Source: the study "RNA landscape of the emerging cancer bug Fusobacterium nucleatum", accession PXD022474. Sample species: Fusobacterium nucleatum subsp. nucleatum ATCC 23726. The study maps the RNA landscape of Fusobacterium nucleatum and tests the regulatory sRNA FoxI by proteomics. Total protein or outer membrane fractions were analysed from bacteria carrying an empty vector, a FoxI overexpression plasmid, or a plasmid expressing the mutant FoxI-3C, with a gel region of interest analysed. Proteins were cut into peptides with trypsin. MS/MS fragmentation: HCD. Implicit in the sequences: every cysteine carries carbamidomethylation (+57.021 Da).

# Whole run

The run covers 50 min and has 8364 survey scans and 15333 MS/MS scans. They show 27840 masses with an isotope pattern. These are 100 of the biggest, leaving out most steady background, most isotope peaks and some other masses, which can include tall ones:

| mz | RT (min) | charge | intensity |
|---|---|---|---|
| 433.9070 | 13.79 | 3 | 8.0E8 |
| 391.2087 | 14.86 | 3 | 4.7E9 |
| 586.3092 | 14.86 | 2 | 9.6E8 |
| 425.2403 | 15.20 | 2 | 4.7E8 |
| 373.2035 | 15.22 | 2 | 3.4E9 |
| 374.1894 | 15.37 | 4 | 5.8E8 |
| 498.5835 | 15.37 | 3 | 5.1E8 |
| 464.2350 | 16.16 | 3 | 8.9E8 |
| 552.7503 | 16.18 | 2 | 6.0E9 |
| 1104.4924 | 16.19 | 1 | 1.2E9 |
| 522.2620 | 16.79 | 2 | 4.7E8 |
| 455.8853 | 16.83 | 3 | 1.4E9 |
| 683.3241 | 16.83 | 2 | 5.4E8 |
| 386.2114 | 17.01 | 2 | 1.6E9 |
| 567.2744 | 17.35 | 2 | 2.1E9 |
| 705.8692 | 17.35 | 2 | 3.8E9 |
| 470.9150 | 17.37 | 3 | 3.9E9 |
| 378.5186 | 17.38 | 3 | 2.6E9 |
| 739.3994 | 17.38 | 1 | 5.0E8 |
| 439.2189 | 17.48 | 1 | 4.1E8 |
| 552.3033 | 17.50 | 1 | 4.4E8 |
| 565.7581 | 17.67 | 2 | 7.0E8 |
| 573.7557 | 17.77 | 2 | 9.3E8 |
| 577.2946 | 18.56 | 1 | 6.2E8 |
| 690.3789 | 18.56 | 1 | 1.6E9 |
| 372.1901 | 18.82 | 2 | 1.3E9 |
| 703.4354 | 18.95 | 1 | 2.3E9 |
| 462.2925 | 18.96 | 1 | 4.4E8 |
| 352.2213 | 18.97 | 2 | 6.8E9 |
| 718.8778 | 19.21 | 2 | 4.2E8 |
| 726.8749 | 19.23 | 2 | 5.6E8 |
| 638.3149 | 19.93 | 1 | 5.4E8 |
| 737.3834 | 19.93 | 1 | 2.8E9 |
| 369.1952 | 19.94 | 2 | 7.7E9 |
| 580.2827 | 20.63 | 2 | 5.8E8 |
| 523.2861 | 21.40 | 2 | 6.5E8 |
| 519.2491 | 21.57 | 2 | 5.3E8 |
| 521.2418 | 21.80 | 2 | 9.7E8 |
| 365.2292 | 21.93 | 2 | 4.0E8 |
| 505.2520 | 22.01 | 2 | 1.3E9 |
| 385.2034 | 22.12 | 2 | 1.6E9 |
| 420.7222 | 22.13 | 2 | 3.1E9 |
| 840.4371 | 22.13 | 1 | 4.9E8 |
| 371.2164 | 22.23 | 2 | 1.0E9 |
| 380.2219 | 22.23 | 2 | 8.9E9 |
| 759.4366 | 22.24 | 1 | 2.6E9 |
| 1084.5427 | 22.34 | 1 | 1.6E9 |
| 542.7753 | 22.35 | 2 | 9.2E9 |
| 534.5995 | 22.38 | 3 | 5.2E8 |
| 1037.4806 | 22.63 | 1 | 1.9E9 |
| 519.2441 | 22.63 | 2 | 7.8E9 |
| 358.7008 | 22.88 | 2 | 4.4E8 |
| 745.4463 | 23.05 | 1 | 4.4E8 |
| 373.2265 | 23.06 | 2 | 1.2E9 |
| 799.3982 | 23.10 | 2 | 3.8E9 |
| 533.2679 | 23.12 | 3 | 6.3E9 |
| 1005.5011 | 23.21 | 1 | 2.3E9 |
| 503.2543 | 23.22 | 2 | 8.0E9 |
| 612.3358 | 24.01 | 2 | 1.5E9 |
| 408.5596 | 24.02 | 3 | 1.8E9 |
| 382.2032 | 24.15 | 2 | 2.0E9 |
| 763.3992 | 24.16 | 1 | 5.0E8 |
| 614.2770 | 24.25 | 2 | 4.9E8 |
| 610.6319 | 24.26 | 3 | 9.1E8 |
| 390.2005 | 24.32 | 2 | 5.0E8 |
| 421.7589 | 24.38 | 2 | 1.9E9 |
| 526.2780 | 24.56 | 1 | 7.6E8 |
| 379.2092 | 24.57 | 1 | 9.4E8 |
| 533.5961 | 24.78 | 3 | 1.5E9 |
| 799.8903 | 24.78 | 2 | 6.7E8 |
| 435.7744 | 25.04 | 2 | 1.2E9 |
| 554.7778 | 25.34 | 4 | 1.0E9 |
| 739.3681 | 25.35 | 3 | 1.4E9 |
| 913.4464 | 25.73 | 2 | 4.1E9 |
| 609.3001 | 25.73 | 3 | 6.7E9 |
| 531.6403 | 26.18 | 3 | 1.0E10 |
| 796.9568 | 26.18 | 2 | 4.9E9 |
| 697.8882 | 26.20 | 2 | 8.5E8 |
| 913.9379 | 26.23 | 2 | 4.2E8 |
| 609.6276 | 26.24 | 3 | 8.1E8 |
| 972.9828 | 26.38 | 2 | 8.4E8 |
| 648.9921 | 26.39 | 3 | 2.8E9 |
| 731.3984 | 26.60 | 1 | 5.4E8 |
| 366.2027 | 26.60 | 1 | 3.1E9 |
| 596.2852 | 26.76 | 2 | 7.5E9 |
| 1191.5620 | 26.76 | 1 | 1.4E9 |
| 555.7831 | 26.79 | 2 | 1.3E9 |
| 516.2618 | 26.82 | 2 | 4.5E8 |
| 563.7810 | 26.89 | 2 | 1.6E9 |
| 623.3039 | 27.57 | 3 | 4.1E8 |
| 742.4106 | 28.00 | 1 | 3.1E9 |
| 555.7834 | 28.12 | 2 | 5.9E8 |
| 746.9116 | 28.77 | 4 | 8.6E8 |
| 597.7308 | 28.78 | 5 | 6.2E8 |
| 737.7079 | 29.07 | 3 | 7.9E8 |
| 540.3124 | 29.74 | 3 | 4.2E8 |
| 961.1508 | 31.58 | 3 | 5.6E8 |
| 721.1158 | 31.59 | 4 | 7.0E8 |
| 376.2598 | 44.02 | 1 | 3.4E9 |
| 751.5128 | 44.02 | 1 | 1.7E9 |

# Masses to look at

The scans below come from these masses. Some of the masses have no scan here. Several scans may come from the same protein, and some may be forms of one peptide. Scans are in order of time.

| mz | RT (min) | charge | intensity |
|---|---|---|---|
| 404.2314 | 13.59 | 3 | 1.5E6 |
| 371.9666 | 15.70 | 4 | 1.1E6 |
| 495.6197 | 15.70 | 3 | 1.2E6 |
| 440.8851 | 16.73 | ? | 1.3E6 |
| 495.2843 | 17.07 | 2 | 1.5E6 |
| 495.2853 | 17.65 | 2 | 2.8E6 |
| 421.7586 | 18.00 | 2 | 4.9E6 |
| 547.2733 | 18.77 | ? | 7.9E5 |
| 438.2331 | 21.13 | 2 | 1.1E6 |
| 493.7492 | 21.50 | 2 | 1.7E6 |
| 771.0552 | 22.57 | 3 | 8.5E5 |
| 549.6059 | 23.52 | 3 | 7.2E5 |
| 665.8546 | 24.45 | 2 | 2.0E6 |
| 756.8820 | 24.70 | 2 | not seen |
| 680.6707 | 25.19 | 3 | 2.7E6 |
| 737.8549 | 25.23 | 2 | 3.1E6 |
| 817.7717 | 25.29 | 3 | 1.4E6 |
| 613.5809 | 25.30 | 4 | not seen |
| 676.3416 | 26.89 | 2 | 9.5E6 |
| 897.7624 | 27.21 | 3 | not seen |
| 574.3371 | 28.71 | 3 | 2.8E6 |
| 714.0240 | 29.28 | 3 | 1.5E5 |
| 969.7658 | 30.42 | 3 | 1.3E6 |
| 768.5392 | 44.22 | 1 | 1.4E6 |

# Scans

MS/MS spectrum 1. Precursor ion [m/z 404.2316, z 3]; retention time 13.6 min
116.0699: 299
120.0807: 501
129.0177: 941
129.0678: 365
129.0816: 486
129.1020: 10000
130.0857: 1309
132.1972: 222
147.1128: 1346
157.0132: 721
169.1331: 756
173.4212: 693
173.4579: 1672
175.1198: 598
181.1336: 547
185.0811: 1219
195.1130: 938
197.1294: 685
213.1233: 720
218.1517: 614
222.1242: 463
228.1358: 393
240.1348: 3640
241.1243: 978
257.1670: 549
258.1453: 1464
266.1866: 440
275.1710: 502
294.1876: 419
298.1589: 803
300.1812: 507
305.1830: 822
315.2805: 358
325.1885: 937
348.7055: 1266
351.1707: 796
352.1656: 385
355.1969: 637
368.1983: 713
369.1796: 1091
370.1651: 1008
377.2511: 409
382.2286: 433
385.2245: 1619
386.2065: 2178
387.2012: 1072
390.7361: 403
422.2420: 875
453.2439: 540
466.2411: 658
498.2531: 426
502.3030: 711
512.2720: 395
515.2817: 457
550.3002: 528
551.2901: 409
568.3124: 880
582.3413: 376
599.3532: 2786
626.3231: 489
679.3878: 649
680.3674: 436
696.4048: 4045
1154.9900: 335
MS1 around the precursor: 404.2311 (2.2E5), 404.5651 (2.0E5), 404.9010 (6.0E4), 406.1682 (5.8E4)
Best candidate: KEEKPPVQQK
How sure: 0.99
From: Peptidase, M23 family (HMPREF0397_0565, D5RBI0)
Assigned peaks: y1-H2O = 129.1020 | y6 = 696.4048 | b2-H2O = 240.1348 | y5 = 599.3532 | y3-NH3 = 386.2065 | b2 = 258.1453 | y1 = 147.1128 | y1-NH3 = 130.0857 | y6^2+ = 348.7055 | b3-H2O = 369.1796 | b3-NH3 = 370.1651 | PVQ internal = 325.1885 | PPVQ internal = 422.2420 | b5-NH3^2+ = 298.1589 | y4 = 502.3030 | b6^2+ = 355.1969 | PVQQ internal = 453.2439 | PPVQQ internal = 550.3002 | y5^2+ = 300.1812 | y2 = 275.1710 | b4 = 515.2817 | b4-NH3 = 498.2531

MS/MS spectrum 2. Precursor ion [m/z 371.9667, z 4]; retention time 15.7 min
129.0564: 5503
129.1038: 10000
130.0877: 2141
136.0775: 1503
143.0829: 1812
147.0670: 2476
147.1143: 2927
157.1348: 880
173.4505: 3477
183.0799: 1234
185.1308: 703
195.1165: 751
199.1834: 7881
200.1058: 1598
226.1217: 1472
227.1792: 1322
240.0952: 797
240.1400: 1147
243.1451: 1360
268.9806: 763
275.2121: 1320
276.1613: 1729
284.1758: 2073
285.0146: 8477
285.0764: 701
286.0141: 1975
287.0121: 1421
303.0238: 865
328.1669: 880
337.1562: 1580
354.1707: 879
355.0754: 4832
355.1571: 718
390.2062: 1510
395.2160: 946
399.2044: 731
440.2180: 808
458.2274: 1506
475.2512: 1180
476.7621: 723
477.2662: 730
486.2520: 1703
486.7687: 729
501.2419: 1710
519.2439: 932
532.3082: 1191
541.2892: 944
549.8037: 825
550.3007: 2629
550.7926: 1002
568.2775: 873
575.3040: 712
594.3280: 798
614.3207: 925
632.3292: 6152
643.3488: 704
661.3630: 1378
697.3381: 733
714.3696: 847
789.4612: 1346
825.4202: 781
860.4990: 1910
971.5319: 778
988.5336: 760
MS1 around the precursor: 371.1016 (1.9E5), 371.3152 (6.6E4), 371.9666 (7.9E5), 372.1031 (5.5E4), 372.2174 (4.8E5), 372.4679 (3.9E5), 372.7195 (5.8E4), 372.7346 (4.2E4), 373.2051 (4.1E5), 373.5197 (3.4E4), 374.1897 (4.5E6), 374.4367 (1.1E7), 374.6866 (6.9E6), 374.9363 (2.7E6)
Best candidate: LIAAQQAKEEQKK
How sure: 0.99
From: Peptidase, M23 family (HMPREF0397_0565, D5RBI0)
Assigned peaks: y1-H2O = 129.1038 | a2 = 199.1834 | y1 = 147.1143 | y9-NH3^2+ = 550.3007 | y1-NH3 = 130.0877 | y7 = 860.4990 | AKEE internal = 458.2274 | y5 = 661.3630 | y6 = 789.4612 | b2 = 227.1792 | y2 = 275.2121 | y4 = 532.3082 | AQQ internal = 328.1669 | y9-H2O^2+ = 549.8037 | y10^2+ = 594.3280 | y8-NH3 = 971.5319 | y8 = 988.5336 | AAQQ internal = 399.2044 | b9^2+ = 477.2662 | y5-H2O = 643.3488

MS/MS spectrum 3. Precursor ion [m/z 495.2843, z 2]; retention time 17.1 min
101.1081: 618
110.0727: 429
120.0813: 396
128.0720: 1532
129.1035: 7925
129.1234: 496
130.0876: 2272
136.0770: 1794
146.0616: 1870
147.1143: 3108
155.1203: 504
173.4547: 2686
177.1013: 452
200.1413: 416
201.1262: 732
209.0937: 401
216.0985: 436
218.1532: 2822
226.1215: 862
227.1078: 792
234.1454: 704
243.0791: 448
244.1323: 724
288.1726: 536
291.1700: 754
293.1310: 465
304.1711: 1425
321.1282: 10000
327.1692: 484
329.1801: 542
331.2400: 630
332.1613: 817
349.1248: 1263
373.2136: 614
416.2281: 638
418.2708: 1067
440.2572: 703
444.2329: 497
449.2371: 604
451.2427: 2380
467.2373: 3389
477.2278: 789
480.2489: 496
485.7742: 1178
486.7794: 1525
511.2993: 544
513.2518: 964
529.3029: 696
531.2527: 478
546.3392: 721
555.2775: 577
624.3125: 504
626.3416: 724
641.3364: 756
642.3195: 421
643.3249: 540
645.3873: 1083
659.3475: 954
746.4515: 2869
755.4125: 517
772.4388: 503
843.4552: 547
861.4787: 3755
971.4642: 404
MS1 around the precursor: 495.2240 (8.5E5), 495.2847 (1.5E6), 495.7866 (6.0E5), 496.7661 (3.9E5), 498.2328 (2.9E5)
Best candidate: KDTVQSIAK
How sure: 0.99
From: Peptidase, M23 family (HMPREF0397_0565, D5RBI0)
Assigned peaks: y1-H2O = 129.1035 | y8 = 861.4787 | y1 = 147.1143 | y7 = 746.4515 | y2 = 218.1532 | y1-NH3 = 130.0876 | prec-NH3^2+ = 486.7794 | y4 = 418.2708 | b6 = 659.3475 | b2-H2O = 226.1215 | b2-NH3 = 227.1078 | b6-H2O = 641.3364 | y2-NH3 = 201.1262 | b2 = 244.1323 | y5 = 546.3392 | y5-NH3 = 529.3029 | y3 = 331.2400 | a1 = 101.1081 | b5-NH3 = 555.2775 | b8 = 843.4552 | b7-NH3 = 755.4125 | b7 = 772.4388 | b3-H2O = 327.1692 | b6-NH3 = 642.3195 | y2-H2O = 200.1413

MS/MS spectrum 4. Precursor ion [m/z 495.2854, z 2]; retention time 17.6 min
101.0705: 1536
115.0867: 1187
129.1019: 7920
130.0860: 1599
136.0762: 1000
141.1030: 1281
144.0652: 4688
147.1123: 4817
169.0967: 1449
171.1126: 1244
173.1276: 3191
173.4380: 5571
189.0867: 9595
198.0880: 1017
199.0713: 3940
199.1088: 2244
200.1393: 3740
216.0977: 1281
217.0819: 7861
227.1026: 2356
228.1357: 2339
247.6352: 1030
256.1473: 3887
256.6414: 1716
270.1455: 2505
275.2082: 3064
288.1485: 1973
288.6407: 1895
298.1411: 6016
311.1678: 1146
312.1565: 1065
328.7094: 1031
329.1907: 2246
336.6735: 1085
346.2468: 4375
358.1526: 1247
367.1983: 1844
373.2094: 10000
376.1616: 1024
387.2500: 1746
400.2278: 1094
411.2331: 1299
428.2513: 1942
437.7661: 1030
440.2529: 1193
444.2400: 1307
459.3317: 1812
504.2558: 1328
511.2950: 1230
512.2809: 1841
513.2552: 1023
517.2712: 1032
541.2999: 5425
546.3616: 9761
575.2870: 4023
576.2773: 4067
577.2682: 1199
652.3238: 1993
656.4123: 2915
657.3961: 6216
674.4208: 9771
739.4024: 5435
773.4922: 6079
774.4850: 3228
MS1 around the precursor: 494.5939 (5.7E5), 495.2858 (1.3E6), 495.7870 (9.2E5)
Best candidate: DTVQSIAKK
How sure: 0.99
From: Peptidase, M23 family (HMPREF0397_0565, D5RBI0)
Assigned peaks: y6 = 674.4208 | y5 = 546.3616 | a2 = 189.0867 | y1-H2O = 129.1019 | b2 = 217.0819 | y6-NH3 = 657.3961 | y7 = 773.4922 | b3-H2O = 298.1411 | y1 = 147.1123 | y3 = 346.2468 | b2-H2O = 199.0713 | AK internal = 200.1393 | y2 = 275.2082 | y6-H2O = 656.4123 | VQ internal = 228.1357 | VQSI internal = 428.2513 | y4 = 459.3317 | y7^2+ = 387.2500 | y1-NH3 = 130.0860 | imm. Q = 101.0705 | QS internal = 216.0977 | y6-H2O^2+ = 328.7094 | y8^2+ = 437.7661 | QS-H2O internal = 198.0880

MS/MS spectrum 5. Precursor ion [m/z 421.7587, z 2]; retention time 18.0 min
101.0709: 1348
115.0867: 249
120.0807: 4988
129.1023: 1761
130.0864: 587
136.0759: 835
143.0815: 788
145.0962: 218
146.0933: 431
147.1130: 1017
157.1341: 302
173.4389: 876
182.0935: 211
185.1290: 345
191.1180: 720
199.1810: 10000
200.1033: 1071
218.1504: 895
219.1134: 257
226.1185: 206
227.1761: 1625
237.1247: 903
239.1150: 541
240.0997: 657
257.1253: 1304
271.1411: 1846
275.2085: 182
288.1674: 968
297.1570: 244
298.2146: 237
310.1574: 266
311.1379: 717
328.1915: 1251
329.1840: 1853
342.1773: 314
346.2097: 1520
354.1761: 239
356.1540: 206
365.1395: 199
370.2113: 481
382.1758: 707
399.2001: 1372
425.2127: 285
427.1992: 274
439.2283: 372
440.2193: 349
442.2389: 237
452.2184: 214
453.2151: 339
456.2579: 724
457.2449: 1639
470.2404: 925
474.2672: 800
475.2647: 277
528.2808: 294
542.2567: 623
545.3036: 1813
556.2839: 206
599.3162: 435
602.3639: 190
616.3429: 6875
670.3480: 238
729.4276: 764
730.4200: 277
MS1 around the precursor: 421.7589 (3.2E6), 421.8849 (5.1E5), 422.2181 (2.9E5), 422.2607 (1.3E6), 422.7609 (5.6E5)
Best candidate: LIAAQQAK
How sure: 0.99
From: Peptidase, M23 family (HMPREF0397_0565, D5RBI0)
Assigned peaks: a2 = 199.1810 | y6 = 616.3429 | y3-NH3 = 329.1840 | AAQ internal = 271.1411 | y5 = 545.3036 | y1-H2O = 129.1023 | y4-NH3 = 457.2449 | b2 = 227.1761 | y3 = 346.2097 | AAQQ internal = 399.2001 | imm. Q = 101.0709 | QQ internal = 257.1253 | AQ internal = 200.1033 | y1 = 147.1130 | y2 = 218.1504 | y4 = 474.2672 | AA internal = 143.0815 | y7 = 729.4276 | y4-H2O = 456.2579 | y1-NH3 = 130.0864 | y6-NH3 = 599.3162 | IA internal = 185.1290 | IA-CO internal = 157.1341 | y5-NH3 = 528.2808 | AA-CO internal = 115.0867 | b3 = 298.2146

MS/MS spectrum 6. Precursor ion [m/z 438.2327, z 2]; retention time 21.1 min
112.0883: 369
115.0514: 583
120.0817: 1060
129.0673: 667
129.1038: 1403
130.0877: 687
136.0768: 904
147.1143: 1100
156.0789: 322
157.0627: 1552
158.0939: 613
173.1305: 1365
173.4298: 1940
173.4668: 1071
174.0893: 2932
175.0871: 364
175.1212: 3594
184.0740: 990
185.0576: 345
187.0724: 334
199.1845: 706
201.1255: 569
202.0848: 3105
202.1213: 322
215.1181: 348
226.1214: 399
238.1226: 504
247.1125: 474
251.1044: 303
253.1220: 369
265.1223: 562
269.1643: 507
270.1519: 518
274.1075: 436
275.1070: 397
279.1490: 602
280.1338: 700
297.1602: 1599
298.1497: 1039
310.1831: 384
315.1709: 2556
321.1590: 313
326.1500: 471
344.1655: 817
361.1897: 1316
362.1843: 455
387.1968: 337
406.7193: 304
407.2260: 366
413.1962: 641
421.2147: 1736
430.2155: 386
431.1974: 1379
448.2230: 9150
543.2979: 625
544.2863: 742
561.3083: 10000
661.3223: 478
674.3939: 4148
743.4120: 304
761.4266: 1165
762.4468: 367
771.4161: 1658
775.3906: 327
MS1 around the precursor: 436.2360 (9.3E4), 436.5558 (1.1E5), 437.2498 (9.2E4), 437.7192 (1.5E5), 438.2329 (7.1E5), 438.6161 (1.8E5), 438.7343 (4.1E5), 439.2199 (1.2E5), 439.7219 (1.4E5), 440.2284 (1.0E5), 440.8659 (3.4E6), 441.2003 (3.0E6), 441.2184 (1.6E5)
Best candidate: NSLEKER
How sure: 0.90
From: Bifunctional (P)ppGpp synthetase/guanosine-3',5'-bis(Diphosphate) 3'-pyrophosphohydrolase (PSR69_08315, A0AAX3M9B2)
Assigned peaks: y4 = 561.3083 | y5 = 674.3939 | y1 = 175.1212 | b2 = 202.0848 | a2 = 174.0893 | b3 = 315.1709 | b3-H2O = 297.1602 | SL-CO internal = 173.1305 | y6 = 761.4266 | b2-H2O = 184.0740 | y4-NH3 = 544.2863 | y4-H2O = 543.2979 | y1-NH3 = 158.0939 | SL internal = 201.1255 | imm. R-NH3 = 112.0883 | b2-NH3 = 185.0576 | y6-H2O = 743.4120

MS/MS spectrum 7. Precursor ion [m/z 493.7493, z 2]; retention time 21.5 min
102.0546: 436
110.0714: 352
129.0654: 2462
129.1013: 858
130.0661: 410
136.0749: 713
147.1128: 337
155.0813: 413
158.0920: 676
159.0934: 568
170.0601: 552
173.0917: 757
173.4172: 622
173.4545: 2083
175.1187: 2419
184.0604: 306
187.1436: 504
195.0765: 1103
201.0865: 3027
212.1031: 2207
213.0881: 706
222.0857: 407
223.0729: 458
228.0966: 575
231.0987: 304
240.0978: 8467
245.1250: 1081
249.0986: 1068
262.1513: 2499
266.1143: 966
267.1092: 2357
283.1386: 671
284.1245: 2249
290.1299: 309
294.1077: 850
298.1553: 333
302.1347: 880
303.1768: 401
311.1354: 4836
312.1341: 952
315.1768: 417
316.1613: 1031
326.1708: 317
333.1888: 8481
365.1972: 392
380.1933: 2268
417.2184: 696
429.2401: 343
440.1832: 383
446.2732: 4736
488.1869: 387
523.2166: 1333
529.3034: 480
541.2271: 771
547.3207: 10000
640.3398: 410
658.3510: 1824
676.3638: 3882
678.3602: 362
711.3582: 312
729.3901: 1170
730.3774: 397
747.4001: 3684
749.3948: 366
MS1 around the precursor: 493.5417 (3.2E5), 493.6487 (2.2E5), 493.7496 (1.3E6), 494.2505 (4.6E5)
Best candidate: [-17.0265]-QQAETIASR
How sure: 0.99
From: Heavy metal translocating P-type ATPase (HMPREF0397_1123, D5RD38)
Assigned peaks: y5 = 547.3207 | y3 = 333.1888 | b2 = 240.0978 | b3 = 311.1354 | y4 = 446.2732 | y6 = 676.3638 | y7 = 747.4001 | AE internal = 201.0865 | y2 = 262.1513 | y1 = 175.1187 | AET-H2O internal = 284.1245 | a2 = 212.1031 | y6-H2O = 658.3510 | b5-H2O = 523.2166 | y7-H2O = 729.3901 | y2-NH3 = 245.1250 | y3-NH3 = 316.1613 | AET internal = 302.1347 | b3-NH3 = 294.1077 | b5 = 541.2271 | AE-CO internal = 173.0917 | ET-H2O internal = 213.0881 | y1-NH3 = 158.0920 | a3 = 283.1386 | b2-NH3 = 223.0729 | imm. E = 102.0546 | y3-H2O = 315.1768 | b2-H2O = 222.0857 | y7-NH3 = 730.3774 | y7-H2O^2+ = 365.1972 | b4 = 440.1832 | ET internal = 231.0987

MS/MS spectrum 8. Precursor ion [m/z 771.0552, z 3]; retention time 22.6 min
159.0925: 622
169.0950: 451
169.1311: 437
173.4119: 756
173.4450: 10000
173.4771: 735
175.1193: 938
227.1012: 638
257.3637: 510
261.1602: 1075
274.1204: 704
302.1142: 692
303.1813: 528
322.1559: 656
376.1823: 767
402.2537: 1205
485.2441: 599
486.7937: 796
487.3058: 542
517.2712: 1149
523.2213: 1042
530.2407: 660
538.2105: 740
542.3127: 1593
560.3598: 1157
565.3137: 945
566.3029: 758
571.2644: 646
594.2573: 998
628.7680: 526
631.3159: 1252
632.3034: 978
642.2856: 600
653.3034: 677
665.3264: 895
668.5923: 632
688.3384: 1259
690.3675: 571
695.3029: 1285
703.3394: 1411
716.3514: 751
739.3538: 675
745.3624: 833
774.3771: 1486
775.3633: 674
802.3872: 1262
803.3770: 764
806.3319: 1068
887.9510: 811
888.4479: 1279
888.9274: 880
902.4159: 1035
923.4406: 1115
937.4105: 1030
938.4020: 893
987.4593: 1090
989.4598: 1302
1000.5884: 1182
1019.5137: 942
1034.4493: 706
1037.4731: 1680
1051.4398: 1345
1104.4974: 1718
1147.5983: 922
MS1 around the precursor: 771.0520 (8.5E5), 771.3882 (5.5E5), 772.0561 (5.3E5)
Best candidate: KFGVKPETIM[+15.9949]INNQTAM[+15.9949]DNK
How sure: 0.99
From: Peptidase, M23 family (HMPREF0397_0565, D5RBI0)
Assigned peaks: y9 = 1051.4398 | y6 = 695.3029 | b9 = 1000.5884 | b5 = 560.3598 | y9-CH4SO = 987.4593 | y2 = 261.1602 | y7-NH3 = 806.3319 | y4 = 523.2213 | y8 = 937.4105 | y5 = 594.2573 | b10-H2O^2+ = 565.3137 | b10 = 1147.5983 | y3 = 376.1823

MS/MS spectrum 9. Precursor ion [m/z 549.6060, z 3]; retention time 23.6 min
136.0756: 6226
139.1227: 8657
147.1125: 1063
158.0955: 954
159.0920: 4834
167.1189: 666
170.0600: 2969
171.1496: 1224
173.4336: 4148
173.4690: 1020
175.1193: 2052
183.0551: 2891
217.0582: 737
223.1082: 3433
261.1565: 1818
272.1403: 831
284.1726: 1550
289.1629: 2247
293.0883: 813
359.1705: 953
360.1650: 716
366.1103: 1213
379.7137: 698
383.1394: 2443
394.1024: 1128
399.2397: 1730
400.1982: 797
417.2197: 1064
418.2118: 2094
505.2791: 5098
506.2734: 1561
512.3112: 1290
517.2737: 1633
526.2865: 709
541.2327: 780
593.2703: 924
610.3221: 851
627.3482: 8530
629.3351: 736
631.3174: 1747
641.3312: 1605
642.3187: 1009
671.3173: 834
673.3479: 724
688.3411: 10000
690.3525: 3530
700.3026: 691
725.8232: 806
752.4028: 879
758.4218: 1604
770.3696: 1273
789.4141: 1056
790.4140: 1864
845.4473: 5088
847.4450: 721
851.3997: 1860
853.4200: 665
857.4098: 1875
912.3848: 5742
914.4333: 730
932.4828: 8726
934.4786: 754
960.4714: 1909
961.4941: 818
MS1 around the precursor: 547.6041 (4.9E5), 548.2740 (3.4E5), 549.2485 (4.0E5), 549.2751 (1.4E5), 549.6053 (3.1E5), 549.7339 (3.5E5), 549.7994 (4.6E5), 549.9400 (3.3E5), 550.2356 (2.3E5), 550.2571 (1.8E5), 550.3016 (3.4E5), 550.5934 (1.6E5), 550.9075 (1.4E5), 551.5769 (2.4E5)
Best candidate: RIELDYSEDEIHK
How sure: 0.99
From: histidine kinase (HMPREF0397_0230, D5RAJ5)
Assigned peaks: b5 = 627.3482 | imm. Y = 136.0756 | y7 = 857.4098 | b6 = 790.4140 | b3 = 399.2397 | y5 = 641.3312 | y2 = 284.1726 | b4 = 512.3112 | y6 = 770.3696 | y1 = 147.1125 | b5-NH3 = 610.3221

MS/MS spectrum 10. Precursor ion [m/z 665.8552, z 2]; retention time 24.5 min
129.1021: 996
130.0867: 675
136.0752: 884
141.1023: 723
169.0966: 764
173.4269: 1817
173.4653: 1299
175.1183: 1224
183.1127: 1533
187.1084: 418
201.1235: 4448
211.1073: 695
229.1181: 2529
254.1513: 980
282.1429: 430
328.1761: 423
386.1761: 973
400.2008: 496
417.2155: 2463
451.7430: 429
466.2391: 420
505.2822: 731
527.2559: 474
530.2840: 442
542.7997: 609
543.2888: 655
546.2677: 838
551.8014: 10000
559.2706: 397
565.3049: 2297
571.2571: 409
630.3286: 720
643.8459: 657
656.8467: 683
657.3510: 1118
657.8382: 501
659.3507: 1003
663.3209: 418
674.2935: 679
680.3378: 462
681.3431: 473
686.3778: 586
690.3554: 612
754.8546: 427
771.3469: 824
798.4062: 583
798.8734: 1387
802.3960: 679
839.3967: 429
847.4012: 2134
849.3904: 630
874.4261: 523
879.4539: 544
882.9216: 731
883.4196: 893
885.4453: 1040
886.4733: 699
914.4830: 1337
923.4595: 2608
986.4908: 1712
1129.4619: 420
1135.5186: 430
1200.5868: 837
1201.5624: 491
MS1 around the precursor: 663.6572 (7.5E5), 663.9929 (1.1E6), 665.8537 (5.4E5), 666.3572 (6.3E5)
Best candidate: not identified

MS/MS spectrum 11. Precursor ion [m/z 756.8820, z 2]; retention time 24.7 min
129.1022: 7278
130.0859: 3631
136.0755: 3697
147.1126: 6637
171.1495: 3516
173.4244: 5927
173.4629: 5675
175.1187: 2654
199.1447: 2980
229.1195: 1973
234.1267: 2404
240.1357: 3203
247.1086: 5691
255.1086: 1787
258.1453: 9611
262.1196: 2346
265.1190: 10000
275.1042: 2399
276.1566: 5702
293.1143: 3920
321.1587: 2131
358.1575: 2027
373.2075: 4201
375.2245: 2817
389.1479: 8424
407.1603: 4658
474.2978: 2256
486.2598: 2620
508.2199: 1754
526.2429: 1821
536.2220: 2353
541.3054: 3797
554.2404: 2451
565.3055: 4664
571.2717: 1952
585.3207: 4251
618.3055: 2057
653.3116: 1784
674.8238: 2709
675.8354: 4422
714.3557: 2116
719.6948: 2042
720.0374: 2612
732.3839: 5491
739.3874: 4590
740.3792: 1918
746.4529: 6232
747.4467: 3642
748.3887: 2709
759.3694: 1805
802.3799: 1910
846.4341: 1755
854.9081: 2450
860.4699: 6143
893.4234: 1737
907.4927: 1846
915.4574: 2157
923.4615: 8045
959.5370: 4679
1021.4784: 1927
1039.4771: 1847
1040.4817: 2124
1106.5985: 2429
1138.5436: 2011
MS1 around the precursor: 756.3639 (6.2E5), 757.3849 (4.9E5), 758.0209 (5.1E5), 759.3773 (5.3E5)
Best candidate: EYNFVKEEVVEK
How sure: 0.99
From: Peptidase, M23 family (HMPREF0397_0565, D5RBI0)
Assigned peaks: a2 = 265.1190 | y2-H2O = 258.1453 | b3-H2O = 389.1479 | y1-H2O = 129.1022 | y1 = 147.1126 | y7 = 860.4699 | y2 = 276.1566 | y6 = 732.3839 | y8 = 959.5370 | b3 = 407.1603 | y5-H2O = 585.3207 | b2 = 293.1143 | imm. Y = 136.0755 | y1-NH3 = 130.0859 | VV-CO internal = 171.1495 | VV internal = 199.1447 | y3 = 375.2245 | b11-H2O^2+ = 674.8238 | VKEE internal = 486.2598 | y9 = 1106.5985 | NF-CO internal = 234.1267 | b2-H2O = 275.1042 | b4-H2O = 536.2220 | NF internal = 262.1196 | y4 = 474.2978 | b8 M+1 = 1040.4817 | y6-H2O = 714.3557 | b9 = 1138.5436 | EV internal = 229.1195 | b8-H2O = 1021.4784 | b8 = 1039.4771

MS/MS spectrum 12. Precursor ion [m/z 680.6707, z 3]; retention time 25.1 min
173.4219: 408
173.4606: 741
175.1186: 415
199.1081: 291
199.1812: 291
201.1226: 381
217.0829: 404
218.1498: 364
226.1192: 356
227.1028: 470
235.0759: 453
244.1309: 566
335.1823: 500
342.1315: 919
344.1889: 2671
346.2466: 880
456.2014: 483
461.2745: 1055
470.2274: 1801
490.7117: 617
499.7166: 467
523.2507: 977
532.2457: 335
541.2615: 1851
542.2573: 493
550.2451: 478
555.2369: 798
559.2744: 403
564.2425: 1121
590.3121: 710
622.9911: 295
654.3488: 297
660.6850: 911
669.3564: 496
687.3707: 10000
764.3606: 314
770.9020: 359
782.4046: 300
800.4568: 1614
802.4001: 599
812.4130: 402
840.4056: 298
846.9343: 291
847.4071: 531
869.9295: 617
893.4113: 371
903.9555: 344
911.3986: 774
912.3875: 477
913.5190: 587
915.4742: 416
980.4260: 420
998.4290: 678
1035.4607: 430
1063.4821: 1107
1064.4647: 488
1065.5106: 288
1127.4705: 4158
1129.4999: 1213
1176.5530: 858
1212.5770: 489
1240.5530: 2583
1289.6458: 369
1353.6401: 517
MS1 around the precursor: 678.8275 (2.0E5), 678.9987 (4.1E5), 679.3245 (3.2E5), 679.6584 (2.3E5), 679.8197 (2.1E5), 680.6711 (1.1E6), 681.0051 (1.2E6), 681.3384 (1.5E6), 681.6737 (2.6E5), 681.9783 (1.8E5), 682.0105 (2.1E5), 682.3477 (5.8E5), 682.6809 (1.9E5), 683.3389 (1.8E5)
Best candidate: M[+15.9949]SIDRYESELLPEDKAK
How sure: 0.99
From: Heavy metal translocating P-type ATPase (HMPREF0397_1123, D5RD38)
Assigned peaks: y6 = 687.3707 | b9 = 1127.4705 | y6^2+ = 344.1889 | b10 = 1240.5530 | PEDKA internal = 541.2615 | PEDK internal = 470.2274 | y7 = 800.4568 | b9^2+ = 564.2425 | y4 = 461.2745 | PED internal = 342.1315 | y3 = 346.2466 | b10-CH4SO = 1176.5530 | b9-H2O^2+ = 555.2369 | b7 = 911.3986 | y5 = 590.3121 | b8 = 998.4290 | b8-H2O^2+ = 490.7117 | DK internal = 244.1309 | b11 = 1353.6401 | y6-H2O^2+ = 335.1823 | y6-H2O = 669.3564 | b7^2+ = 456.2014 | PE internal = 227.1028 | b8^2+ = 499.7166 | b2 = 235.0759 | b8-H2O = 980.4260 | ES internal = 217.0829 | y2-NH3 = 201.1226 | b11-CH4SO = 1289.6458 | y2 = 218.1498 | y14^2+ = 846.9343 | PE-CO internal = 199.1081

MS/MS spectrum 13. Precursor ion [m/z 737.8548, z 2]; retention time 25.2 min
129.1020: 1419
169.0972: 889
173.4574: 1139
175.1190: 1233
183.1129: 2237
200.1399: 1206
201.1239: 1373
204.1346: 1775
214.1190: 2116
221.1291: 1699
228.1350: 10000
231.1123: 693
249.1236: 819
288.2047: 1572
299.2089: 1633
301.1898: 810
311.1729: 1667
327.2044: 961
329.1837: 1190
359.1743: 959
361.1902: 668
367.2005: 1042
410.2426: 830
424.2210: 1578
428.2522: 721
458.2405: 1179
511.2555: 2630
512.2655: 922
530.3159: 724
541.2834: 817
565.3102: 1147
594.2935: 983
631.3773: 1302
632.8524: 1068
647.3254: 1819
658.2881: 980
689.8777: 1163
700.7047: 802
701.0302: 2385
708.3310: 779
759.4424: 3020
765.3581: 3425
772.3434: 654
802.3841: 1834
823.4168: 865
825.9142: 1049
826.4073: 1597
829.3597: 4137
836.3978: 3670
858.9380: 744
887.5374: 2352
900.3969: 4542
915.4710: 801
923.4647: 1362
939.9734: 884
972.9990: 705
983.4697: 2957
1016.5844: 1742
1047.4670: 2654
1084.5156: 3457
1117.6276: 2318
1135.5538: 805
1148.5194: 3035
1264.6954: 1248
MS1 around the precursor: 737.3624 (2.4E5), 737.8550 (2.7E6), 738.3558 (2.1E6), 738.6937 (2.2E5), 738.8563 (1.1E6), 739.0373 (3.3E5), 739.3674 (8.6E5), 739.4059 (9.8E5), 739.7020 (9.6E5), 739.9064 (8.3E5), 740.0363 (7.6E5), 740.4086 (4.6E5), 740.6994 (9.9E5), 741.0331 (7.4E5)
Best candidate: AGVVTFAGNM[+15.9949]SGYGK
How sure: 0.99
From: Peptidase, M23 family (HMPREF0397_0565, D5RBI0)
Assigned peaks: b3 = 228.1350 | y9 = 900.3969 | y8 = 829.3597 | y9-CH4SO = 836.3978 | y11-CH4SO = 1084.5156 | y8-CH4SO = 765.3581 | y11 = 1148.5194 | y10-CH4SO = 983.4697 | y10 = 1047.4670 | y5 = 511.2555 | y2 = 204.1346 | a4 = 299.2089 | y4 = 424.2210 | y1-H2O = 129.1020 | a3 = 200.1399 | y3 = 367.2005 | y6-CH4SO = 594.2935 | y6 = 658.2881 | b4 = 327.2044 | b5-H2O = 410.2426 | b5 = 428.2522 | y7 = 772.3434

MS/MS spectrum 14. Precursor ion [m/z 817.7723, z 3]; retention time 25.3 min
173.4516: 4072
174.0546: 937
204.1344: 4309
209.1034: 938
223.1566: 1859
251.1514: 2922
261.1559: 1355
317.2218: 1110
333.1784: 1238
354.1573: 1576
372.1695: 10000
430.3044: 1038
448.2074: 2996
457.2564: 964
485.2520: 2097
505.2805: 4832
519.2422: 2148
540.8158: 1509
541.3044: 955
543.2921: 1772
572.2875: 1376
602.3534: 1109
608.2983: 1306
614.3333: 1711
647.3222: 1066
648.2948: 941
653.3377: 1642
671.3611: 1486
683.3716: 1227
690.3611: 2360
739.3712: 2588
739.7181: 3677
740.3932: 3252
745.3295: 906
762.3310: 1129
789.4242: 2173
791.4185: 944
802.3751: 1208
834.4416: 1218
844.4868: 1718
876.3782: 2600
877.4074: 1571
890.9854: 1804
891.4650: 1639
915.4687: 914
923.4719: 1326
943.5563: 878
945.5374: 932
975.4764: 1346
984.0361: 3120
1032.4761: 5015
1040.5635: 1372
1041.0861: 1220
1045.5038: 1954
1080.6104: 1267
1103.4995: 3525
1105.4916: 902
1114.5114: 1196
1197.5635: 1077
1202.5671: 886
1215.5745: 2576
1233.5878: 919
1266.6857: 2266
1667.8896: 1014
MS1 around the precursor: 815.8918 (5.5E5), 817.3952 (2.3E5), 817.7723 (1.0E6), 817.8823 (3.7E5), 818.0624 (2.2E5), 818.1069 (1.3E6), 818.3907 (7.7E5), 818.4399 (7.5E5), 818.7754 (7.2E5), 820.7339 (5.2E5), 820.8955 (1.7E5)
Best candidate: YAHLSVISTNVGEHVNKGDLIGK
How sure: 0.99
From: Peptidase, M23 family (HMPREF0397_0565, D5RBI0)
Assigned peaks: b3 = 372.1695 | y2 = 204.1344 | y14^2+ = 740.3932 | y19^2+ = 984.0361 | y12 = 1266.6857 | b4 = 485.2520 | y17^2+ = 890.9854 | y8 = 844.4868 | b6-H2O = 653.3377 | b3-H2O = 354.1573 | y10^2+ = 540.8158 | b6 = 671.3611 | b5 = 572.2875 | y20^2+ = 1040.5635 | y10 = 1080.6104 | y13^2+ = 683.3716 | y16^2+ = 834.4416 | y3 = 317.2218 | y6 = 602.3534 | y4 = 430.3044 | y16 = 1667.8896 | a4 = 457.2564 | y9 = 943.5563

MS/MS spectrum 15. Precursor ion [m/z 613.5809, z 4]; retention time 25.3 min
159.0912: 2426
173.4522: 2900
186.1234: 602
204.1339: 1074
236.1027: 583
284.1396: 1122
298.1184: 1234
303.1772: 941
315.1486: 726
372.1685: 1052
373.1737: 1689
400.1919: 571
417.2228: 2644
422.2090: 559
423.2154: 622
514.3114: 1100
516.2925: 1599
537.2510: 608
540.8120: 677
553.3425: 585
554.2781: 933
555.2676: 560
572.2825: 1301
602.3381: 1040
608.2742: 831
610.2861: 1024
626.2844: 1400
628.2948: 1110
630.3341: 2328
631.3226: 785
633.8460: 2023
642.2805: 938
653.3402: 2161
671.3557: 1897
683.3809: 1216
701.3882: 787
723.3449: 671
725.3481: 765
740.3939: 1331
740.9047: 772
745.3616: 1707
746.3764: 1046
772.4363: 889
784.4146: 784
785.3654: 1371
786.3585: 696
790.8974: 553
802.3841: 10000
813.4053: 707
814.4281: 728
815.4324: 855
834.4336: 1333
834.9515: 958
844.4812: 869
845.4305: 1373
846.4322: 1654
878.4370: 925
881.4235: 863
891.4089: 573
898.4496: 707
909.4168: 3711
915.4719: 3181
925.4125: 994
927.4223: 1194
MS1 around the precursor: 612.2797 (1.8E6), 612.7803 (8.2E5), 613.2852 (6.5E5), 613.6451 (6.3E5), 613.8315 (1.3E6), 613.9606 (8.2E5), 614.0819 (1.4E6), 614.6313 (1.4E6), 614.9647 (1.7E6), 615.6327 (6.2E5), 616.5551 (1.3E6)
The same neutral mass as scan 14, at another charge and at about the same time. Recurring here: that scan's b5, b6, y2, y8, y10^2+, y13^2+, y14^2+ and y16^2+.
Best candidate: YAHLSVISTNVGEHVNKGDLIGK
How sure: 0.90
From: Peptidase, M23 family (HMPREF0397_0565, D5RBI0)
Assigned peaks: b6-H2O = 653.3402 | y12^2+ = 633.8460 | b6 = 671.3557 | y16^2+ = 834.4336 | y14^2+ = 740.3939 | b5 = 572.2825 | y13^2+ = 683.3809 | y2 = 204.1339 | b3 = 372.1685 | b14-NH3^2+ = 746.3764 | b5-H2O = 554.2781 | y8 = 844.4812 | y10^2+ = 540.8120 | y2-H2O = 186.1234

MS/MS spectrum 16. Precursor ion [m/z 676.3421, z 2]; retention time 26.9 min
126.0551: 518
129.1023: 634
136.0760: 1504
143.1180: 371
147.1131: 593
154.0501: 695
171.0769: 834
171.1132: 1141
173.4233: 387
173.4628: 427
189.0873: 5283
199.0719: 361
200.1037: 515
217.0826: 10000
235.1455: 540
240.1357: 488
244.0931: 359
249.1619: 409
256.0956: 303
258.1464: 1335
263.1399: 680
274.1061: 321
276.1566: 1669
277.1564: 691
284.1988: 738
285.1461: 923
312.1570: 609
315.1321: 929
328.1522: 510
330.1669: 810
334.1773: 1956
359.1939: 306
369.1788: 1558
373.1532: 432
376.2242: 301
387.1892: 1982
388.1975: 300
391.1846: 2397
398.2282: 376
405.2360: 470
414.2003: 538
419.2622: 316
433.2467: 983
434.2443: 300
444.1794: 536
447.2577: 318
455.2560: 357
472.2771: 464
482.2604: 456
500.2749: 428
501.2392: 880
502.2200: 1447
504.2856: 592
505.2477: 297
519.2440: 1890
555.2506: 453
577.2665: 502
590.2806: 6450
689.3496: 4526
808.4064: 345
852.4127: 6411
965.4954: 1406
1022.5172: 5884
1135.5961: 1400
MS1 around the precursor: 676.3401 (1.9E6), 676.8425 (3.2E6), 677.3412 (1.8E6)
Best candidate: SEIGLYVAQDEK
How sure: 0.99
From: Heavy metal translocating P-type ATPase (HMPREF0397_1123, D5RD38)
Assigned peaks: b2 = 217.0826 | y5 = 590.2806 | y7 = 852.4127 | y9 = 1022.5172 | a2 = 189.0873 | y6 = 689.3496 | y3 = 391.1846 | b4 = 387.1892 | GLY internal = 334.1773 | y4 = 519.2440 | y2 = 276.1566 | b4-H2O = 369.1788 | imm. Y = 136.0760 | y4-NH3 = 502.2200 | y8 = 965.4954 | y10 = 1135.5961 | y2-H2O = 258.1464 | IG internal = 171.1132 | GLYV internal = 433.2467 | AQD internal = 315.1321 | b3 = 330.1669 | IGL internal = 284.1988 | LY internal = 277.1564 | YV internal = 263.1399 | y1-H2O = 129.1023 | b3-H2O = 312.1570 | y1 = 147.1131 | YV-CO internal = 235.1455 | VAQD internal = 414.2003 | AQ internal = 200.1037 | a5 = 472.2771 | b5-H2O = 482.2604 | b5 = 500.2749 | LY-CO internal = 249.1619 | IG-CO internal = 143.1180 | b2-H2O = 199.0719 | QD internal = 244.0931 | a4 = 359.1939 | LYV internal = 376.2242

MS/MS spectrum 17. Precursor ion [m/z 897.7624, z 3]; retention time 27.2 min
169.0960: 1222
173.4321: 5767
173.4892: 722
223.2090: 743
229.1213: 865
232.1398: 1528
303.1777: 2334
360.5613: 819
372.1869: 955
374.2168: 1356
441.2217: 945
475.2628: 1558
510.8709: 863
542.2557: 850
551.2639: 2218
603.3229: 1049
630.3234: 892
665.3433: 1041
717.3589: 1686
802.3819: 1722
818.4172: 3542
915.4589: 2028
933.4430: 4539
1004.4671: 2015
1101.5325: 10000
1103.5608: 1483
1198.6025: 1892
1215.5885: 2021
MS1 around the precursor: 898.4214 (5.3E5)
Best candidate: GAIGSNISIEGYGEQNPADTNQTAAGR
How sure: 0.90
From: OmpA family protein (ompF, D5RC11)
Assigned peaks: y11 = 1101.5325 | y9 = 933.4430 | y8 = 818.4172 | y3 = 303.1777 | y11^2+ = 551.2639 | y12 = 1215.5885 | y10 = 1004.4671 | y7 = 717.3589 | y5 = 475.2628 | y2 = 232.1398 | y4 = 374.2168 | PA internal = 169.0960 | y6 = 603.3229 | IGSN internal = 372.1869 | y11-H2O^2+ = 542.2557

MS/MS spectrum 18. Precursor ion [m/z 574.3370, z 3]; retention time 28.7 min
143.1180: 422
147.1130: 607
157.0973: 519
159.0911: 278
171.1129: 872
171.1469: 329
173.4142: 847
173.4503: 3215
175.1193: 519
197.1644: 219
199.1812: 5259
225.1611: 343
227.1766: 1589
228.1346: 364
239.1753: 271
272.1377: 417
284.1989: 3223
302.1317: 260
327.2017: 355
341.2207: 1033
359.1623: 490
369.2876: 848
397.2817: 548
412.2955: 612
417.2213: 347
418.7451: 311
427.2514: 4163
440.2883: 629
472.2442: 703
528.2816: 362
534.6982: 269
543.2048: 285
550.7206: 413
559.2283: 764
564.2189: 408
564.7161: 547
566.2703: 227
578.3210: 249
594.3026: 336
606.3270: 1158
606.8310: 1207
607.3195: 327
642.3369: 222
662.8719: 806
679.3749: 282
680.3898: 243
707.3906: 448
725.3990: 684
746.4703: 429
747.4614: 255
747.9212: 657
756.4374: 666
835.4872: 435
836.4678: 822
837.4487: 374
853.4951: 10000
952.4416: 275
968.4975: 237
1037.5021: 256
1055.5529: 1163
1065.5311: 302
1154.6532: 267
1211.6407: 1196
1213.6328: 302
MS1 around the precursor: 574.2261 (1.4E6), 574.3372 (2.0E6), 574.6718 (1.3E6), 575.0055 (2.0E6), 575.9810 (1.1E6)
Best candidate: IIGLIGVSDPPRENIK
How sure: 0.99
From: Heavy metal translocating P-type ATPase (HMPREF0397_1123, D5RD38)
Assigned peaks: y7 = 853.4951 | a2 = 199.1812 | y7^2+ = 427.2514 | b3 = 284.1989 | b2 = 227.1766 | y11^2+ M+1 = 606.8310 | y11 = 1211.6407 | y9 = 1055.5529 | y11^2+ = 606.3270 | GLIG internal = 341.2207 | IG internal = 171.1129 | a4 = 369.2876 | y7-NH3 = 836.4678 | y12^2+ = 662.8719 | y6 = 756.4374 | y14^2+ = 747.9212 | y1 = 147.1130 | b4 = 397.2817 | GV internal = 157.0973 | PPRENI internal = 707.3906 | y7-H2O = 835.4872 | IG-CO internal = 143.1180 | NI internal = 228.1346 | y9^2+ = 528.2816 | PPREN internal = 594.3026

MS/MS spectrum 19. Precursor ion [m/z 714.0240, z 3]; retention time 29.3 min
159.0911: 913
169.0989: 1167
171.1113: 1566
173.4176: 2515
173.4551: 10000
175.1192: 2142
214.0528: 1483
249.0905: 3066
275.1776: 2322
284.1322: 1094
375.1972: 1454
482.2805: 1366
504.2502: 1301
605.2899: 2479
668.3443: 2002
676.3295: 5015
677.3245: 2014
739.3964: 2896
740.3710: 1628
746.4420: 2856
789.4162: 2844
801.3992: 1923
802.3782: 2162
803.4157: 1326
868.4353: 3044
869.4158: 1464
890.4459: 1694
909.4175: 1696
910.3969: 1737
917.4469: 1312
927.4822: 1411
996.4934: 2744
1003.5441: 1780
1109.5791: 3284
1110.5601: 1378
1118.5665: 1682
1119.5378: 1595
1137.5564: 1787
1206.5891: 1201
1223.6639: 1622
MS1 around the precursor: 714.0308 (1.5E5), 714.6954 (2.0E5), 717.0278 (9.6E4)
Best candidate: KYM[+15.9949]LENNIDLTLATEAER
How sure: 0.99
From: Heavy metal translocating P-type ATPase (HMPREF0397_1123, D5RD38)
Assigned peaks: y6 = 676.3295 | y7 = 789.4162 | y5 = 605.2899 | y1 = 175.1192 | y9 = 1003.5441 | b7 = 909.4175 | y8 = 890.4459 | y10 = 1118.5665 | y3 = 375.1972 | y4 = 504.2502

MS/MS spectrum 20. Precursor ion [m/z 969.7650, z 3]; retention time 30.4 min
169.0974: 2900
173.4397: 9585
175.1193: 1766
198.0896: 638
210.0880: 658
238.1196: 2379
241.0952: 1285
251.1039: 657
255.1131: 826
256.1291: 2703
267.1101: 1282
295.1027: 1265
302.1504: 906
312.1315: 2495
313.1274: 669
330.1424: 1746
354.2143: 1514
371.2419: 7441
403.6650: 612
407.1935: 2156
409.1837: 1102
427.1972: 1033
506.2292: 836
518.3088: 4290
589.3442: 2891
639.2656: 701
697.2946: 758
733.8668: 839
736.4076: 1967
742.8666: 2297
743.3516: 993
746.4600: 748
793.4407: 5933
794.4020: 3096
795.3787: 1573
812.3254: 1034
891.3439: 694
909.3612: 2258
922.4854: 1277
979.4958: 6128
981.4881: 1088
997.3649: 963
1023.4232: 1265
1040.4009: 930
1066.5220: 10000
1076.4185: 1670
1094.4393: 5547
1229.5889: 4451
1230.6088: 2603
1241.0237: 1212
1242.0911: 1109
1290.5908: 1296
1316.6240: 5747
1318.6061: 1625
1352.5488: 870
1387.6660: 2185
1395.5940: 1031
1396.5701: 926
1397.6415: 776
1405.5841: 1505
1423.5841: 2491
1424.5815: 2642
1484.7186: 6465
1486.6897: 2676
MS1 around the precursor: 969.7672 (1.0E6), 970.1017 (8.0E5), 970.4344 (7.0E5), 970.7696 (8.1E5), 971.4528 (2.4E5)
Best candidate: GGGSAPPPDTGGGDDGGAPASYSGEGFAFPVR
How sure: 0.99
From: Peptidase, M23 family (HMPREF0397_0565, D5RBI0)
Assigned peaks: y10 = 1066.5220 | y3 = 371.2419 | y14 = 1484.7186 | y9 = 979.4958 | y7 = 793.4407 | y12 = 1316.6240 | y11 = 1229.5889 | y4 = 518.3088 | AP internal = 169.0974 | y5 = 589.3442 | SAP internal = 256.1291 | b18 M+1 = 1424.5815 | b5-H2O = 312.1315 | b18 = 1423.5841 | SAP-H2O internal = 238.1196 | y14^2+ = 742.8666 | y13 = 1387.6660 | PPPD internal = 407.1935 | y6 = 736.4076 | y1 = 175.1193 | b5 = 330.1424 | y3-NH3 = 354.2143 | b18-H2O = 1405.5841 | b4-H2O = 241.0952 | y8 = 922.4854 | b6-H2O = 409.1837 | b6 = 427.1972 | b17 = 1352.5488 | y14-H2O^2+ = 733.8668 | b7-H2O = 506.2292 | SY internal = 251.1039

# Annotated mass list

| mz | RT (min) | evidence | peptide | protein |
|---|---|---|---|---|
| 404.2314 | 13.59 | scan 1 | KEEKPPVQQK | Peptidase, M23 family (D5RBI0) |
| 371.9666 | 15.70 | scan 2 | LIAAQQAKEEQKK | Peptidase, M23 family (D5RBI0) |
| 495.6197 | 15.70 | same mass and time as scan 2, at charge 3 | LIAAQQAKEEQKK | Peptidase, M23 family (D5RBI0) |
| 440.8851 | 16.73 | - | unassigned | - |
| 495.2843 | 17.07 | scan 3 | KDTVQSIAK | Peptidase, M23 family (D5RBI0) |
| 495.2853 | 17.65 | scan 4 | DTVQSIAKK | Peptidase, M23 family (D5RBI0) |
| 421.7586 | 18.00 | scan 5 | LIAAQQAK | Peptidase, M23 family (D5RBI0) |
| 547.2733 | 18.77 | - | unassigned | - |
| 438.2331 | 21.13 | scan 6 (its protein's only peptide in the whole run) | NSLEKER | Bifunctional (P)ppGpp synthetase/guanosine-3',5'-bis(Diphosphate) 3'-pyrophosphohydrolase (A0AAX3M9B2) (rests on one peptide) |
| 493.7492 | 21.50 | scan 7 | [-17.0265]-QQAETIASR | Heavy metal translocating P-type ATPase (D5RD38) |
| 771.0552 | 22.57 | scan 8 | KFGVKPETIM[+15.9949]INNQTAM[+15.9949]DNK | Peptidase, M23 family (D5RBI0) |
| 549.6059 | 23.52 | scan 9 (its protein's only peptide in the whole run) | RIELDYSEDEIHK | histidine kinase (D5RAJ5) (rests on one peptide) |
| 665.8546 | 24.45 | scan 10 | unassigned | - |
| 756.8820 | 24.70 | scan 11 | EYNFVKEEVVEK | Peptidase, M23 family (D5RBI0) |
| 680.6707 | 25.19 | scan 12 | M[+15.9949]SIDRYESELLPEDKAK | Heavy metal translocating P-type ATPase (D5RD38) |
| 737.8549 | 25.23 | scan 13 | AGVVTFAGNM[+15.9949]SGYGK | Peptidase, M23 family (D5RBI0) |
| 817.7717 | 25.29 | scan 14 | YAHLSVISTNVGEHVNKGDLIGK | Peptidase, M23 family (D5RBI0) |
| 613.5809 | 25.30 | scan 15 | YAHLSVISTNVGEHVNKGDLIGK | Peptidase, M23 family (D5RBI0) |
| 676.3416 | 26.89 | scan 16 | SEIGLYVAQDEK | Heavy metal translocating P-type ATPase (D5RD38) |
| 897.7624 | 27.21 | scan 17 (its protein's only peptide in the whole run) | GAIGSNISIEGYGEQNPADTNQTAAGR | ompF (rests on one peptide) |
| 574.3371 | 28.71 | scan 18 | IIGLIGVSDPPRENIK | Heavy metal translocating P-type ATPase (D5RD38) |
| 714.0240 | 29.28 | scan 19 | KYM[+15.9949]LENNIDLTLATEAER | Heavy metal translocating P-type ATPase (D5RD38) |
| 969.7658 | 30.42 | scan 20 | GGGSAPPPDTGGGDDGGAPASYSGEGFAFPVR | Peptidase, M23 family (D5RBI0) |
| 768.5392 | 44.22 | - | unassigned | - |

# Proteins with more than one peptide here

- Scans 1, 2, 3, 4, 5, 8, 11, 13, 14, 15 and 20: 10 peptides of Peptidase, M23 family (HMPREF0397_0565, D5RBI0). These scans cover residues 65-86, 98-126, 199-211, 222-253, 292-306 and 320-342 of its 372 residues.
- Scans 7, 12, 16, 18 and 19: 5 peptides of Heavy metal translocating P-type ATPase (HMPREF0397_1123, D5RD38). These scans cover residues 511-528, 534-561 and 584-609 of its 735 residues.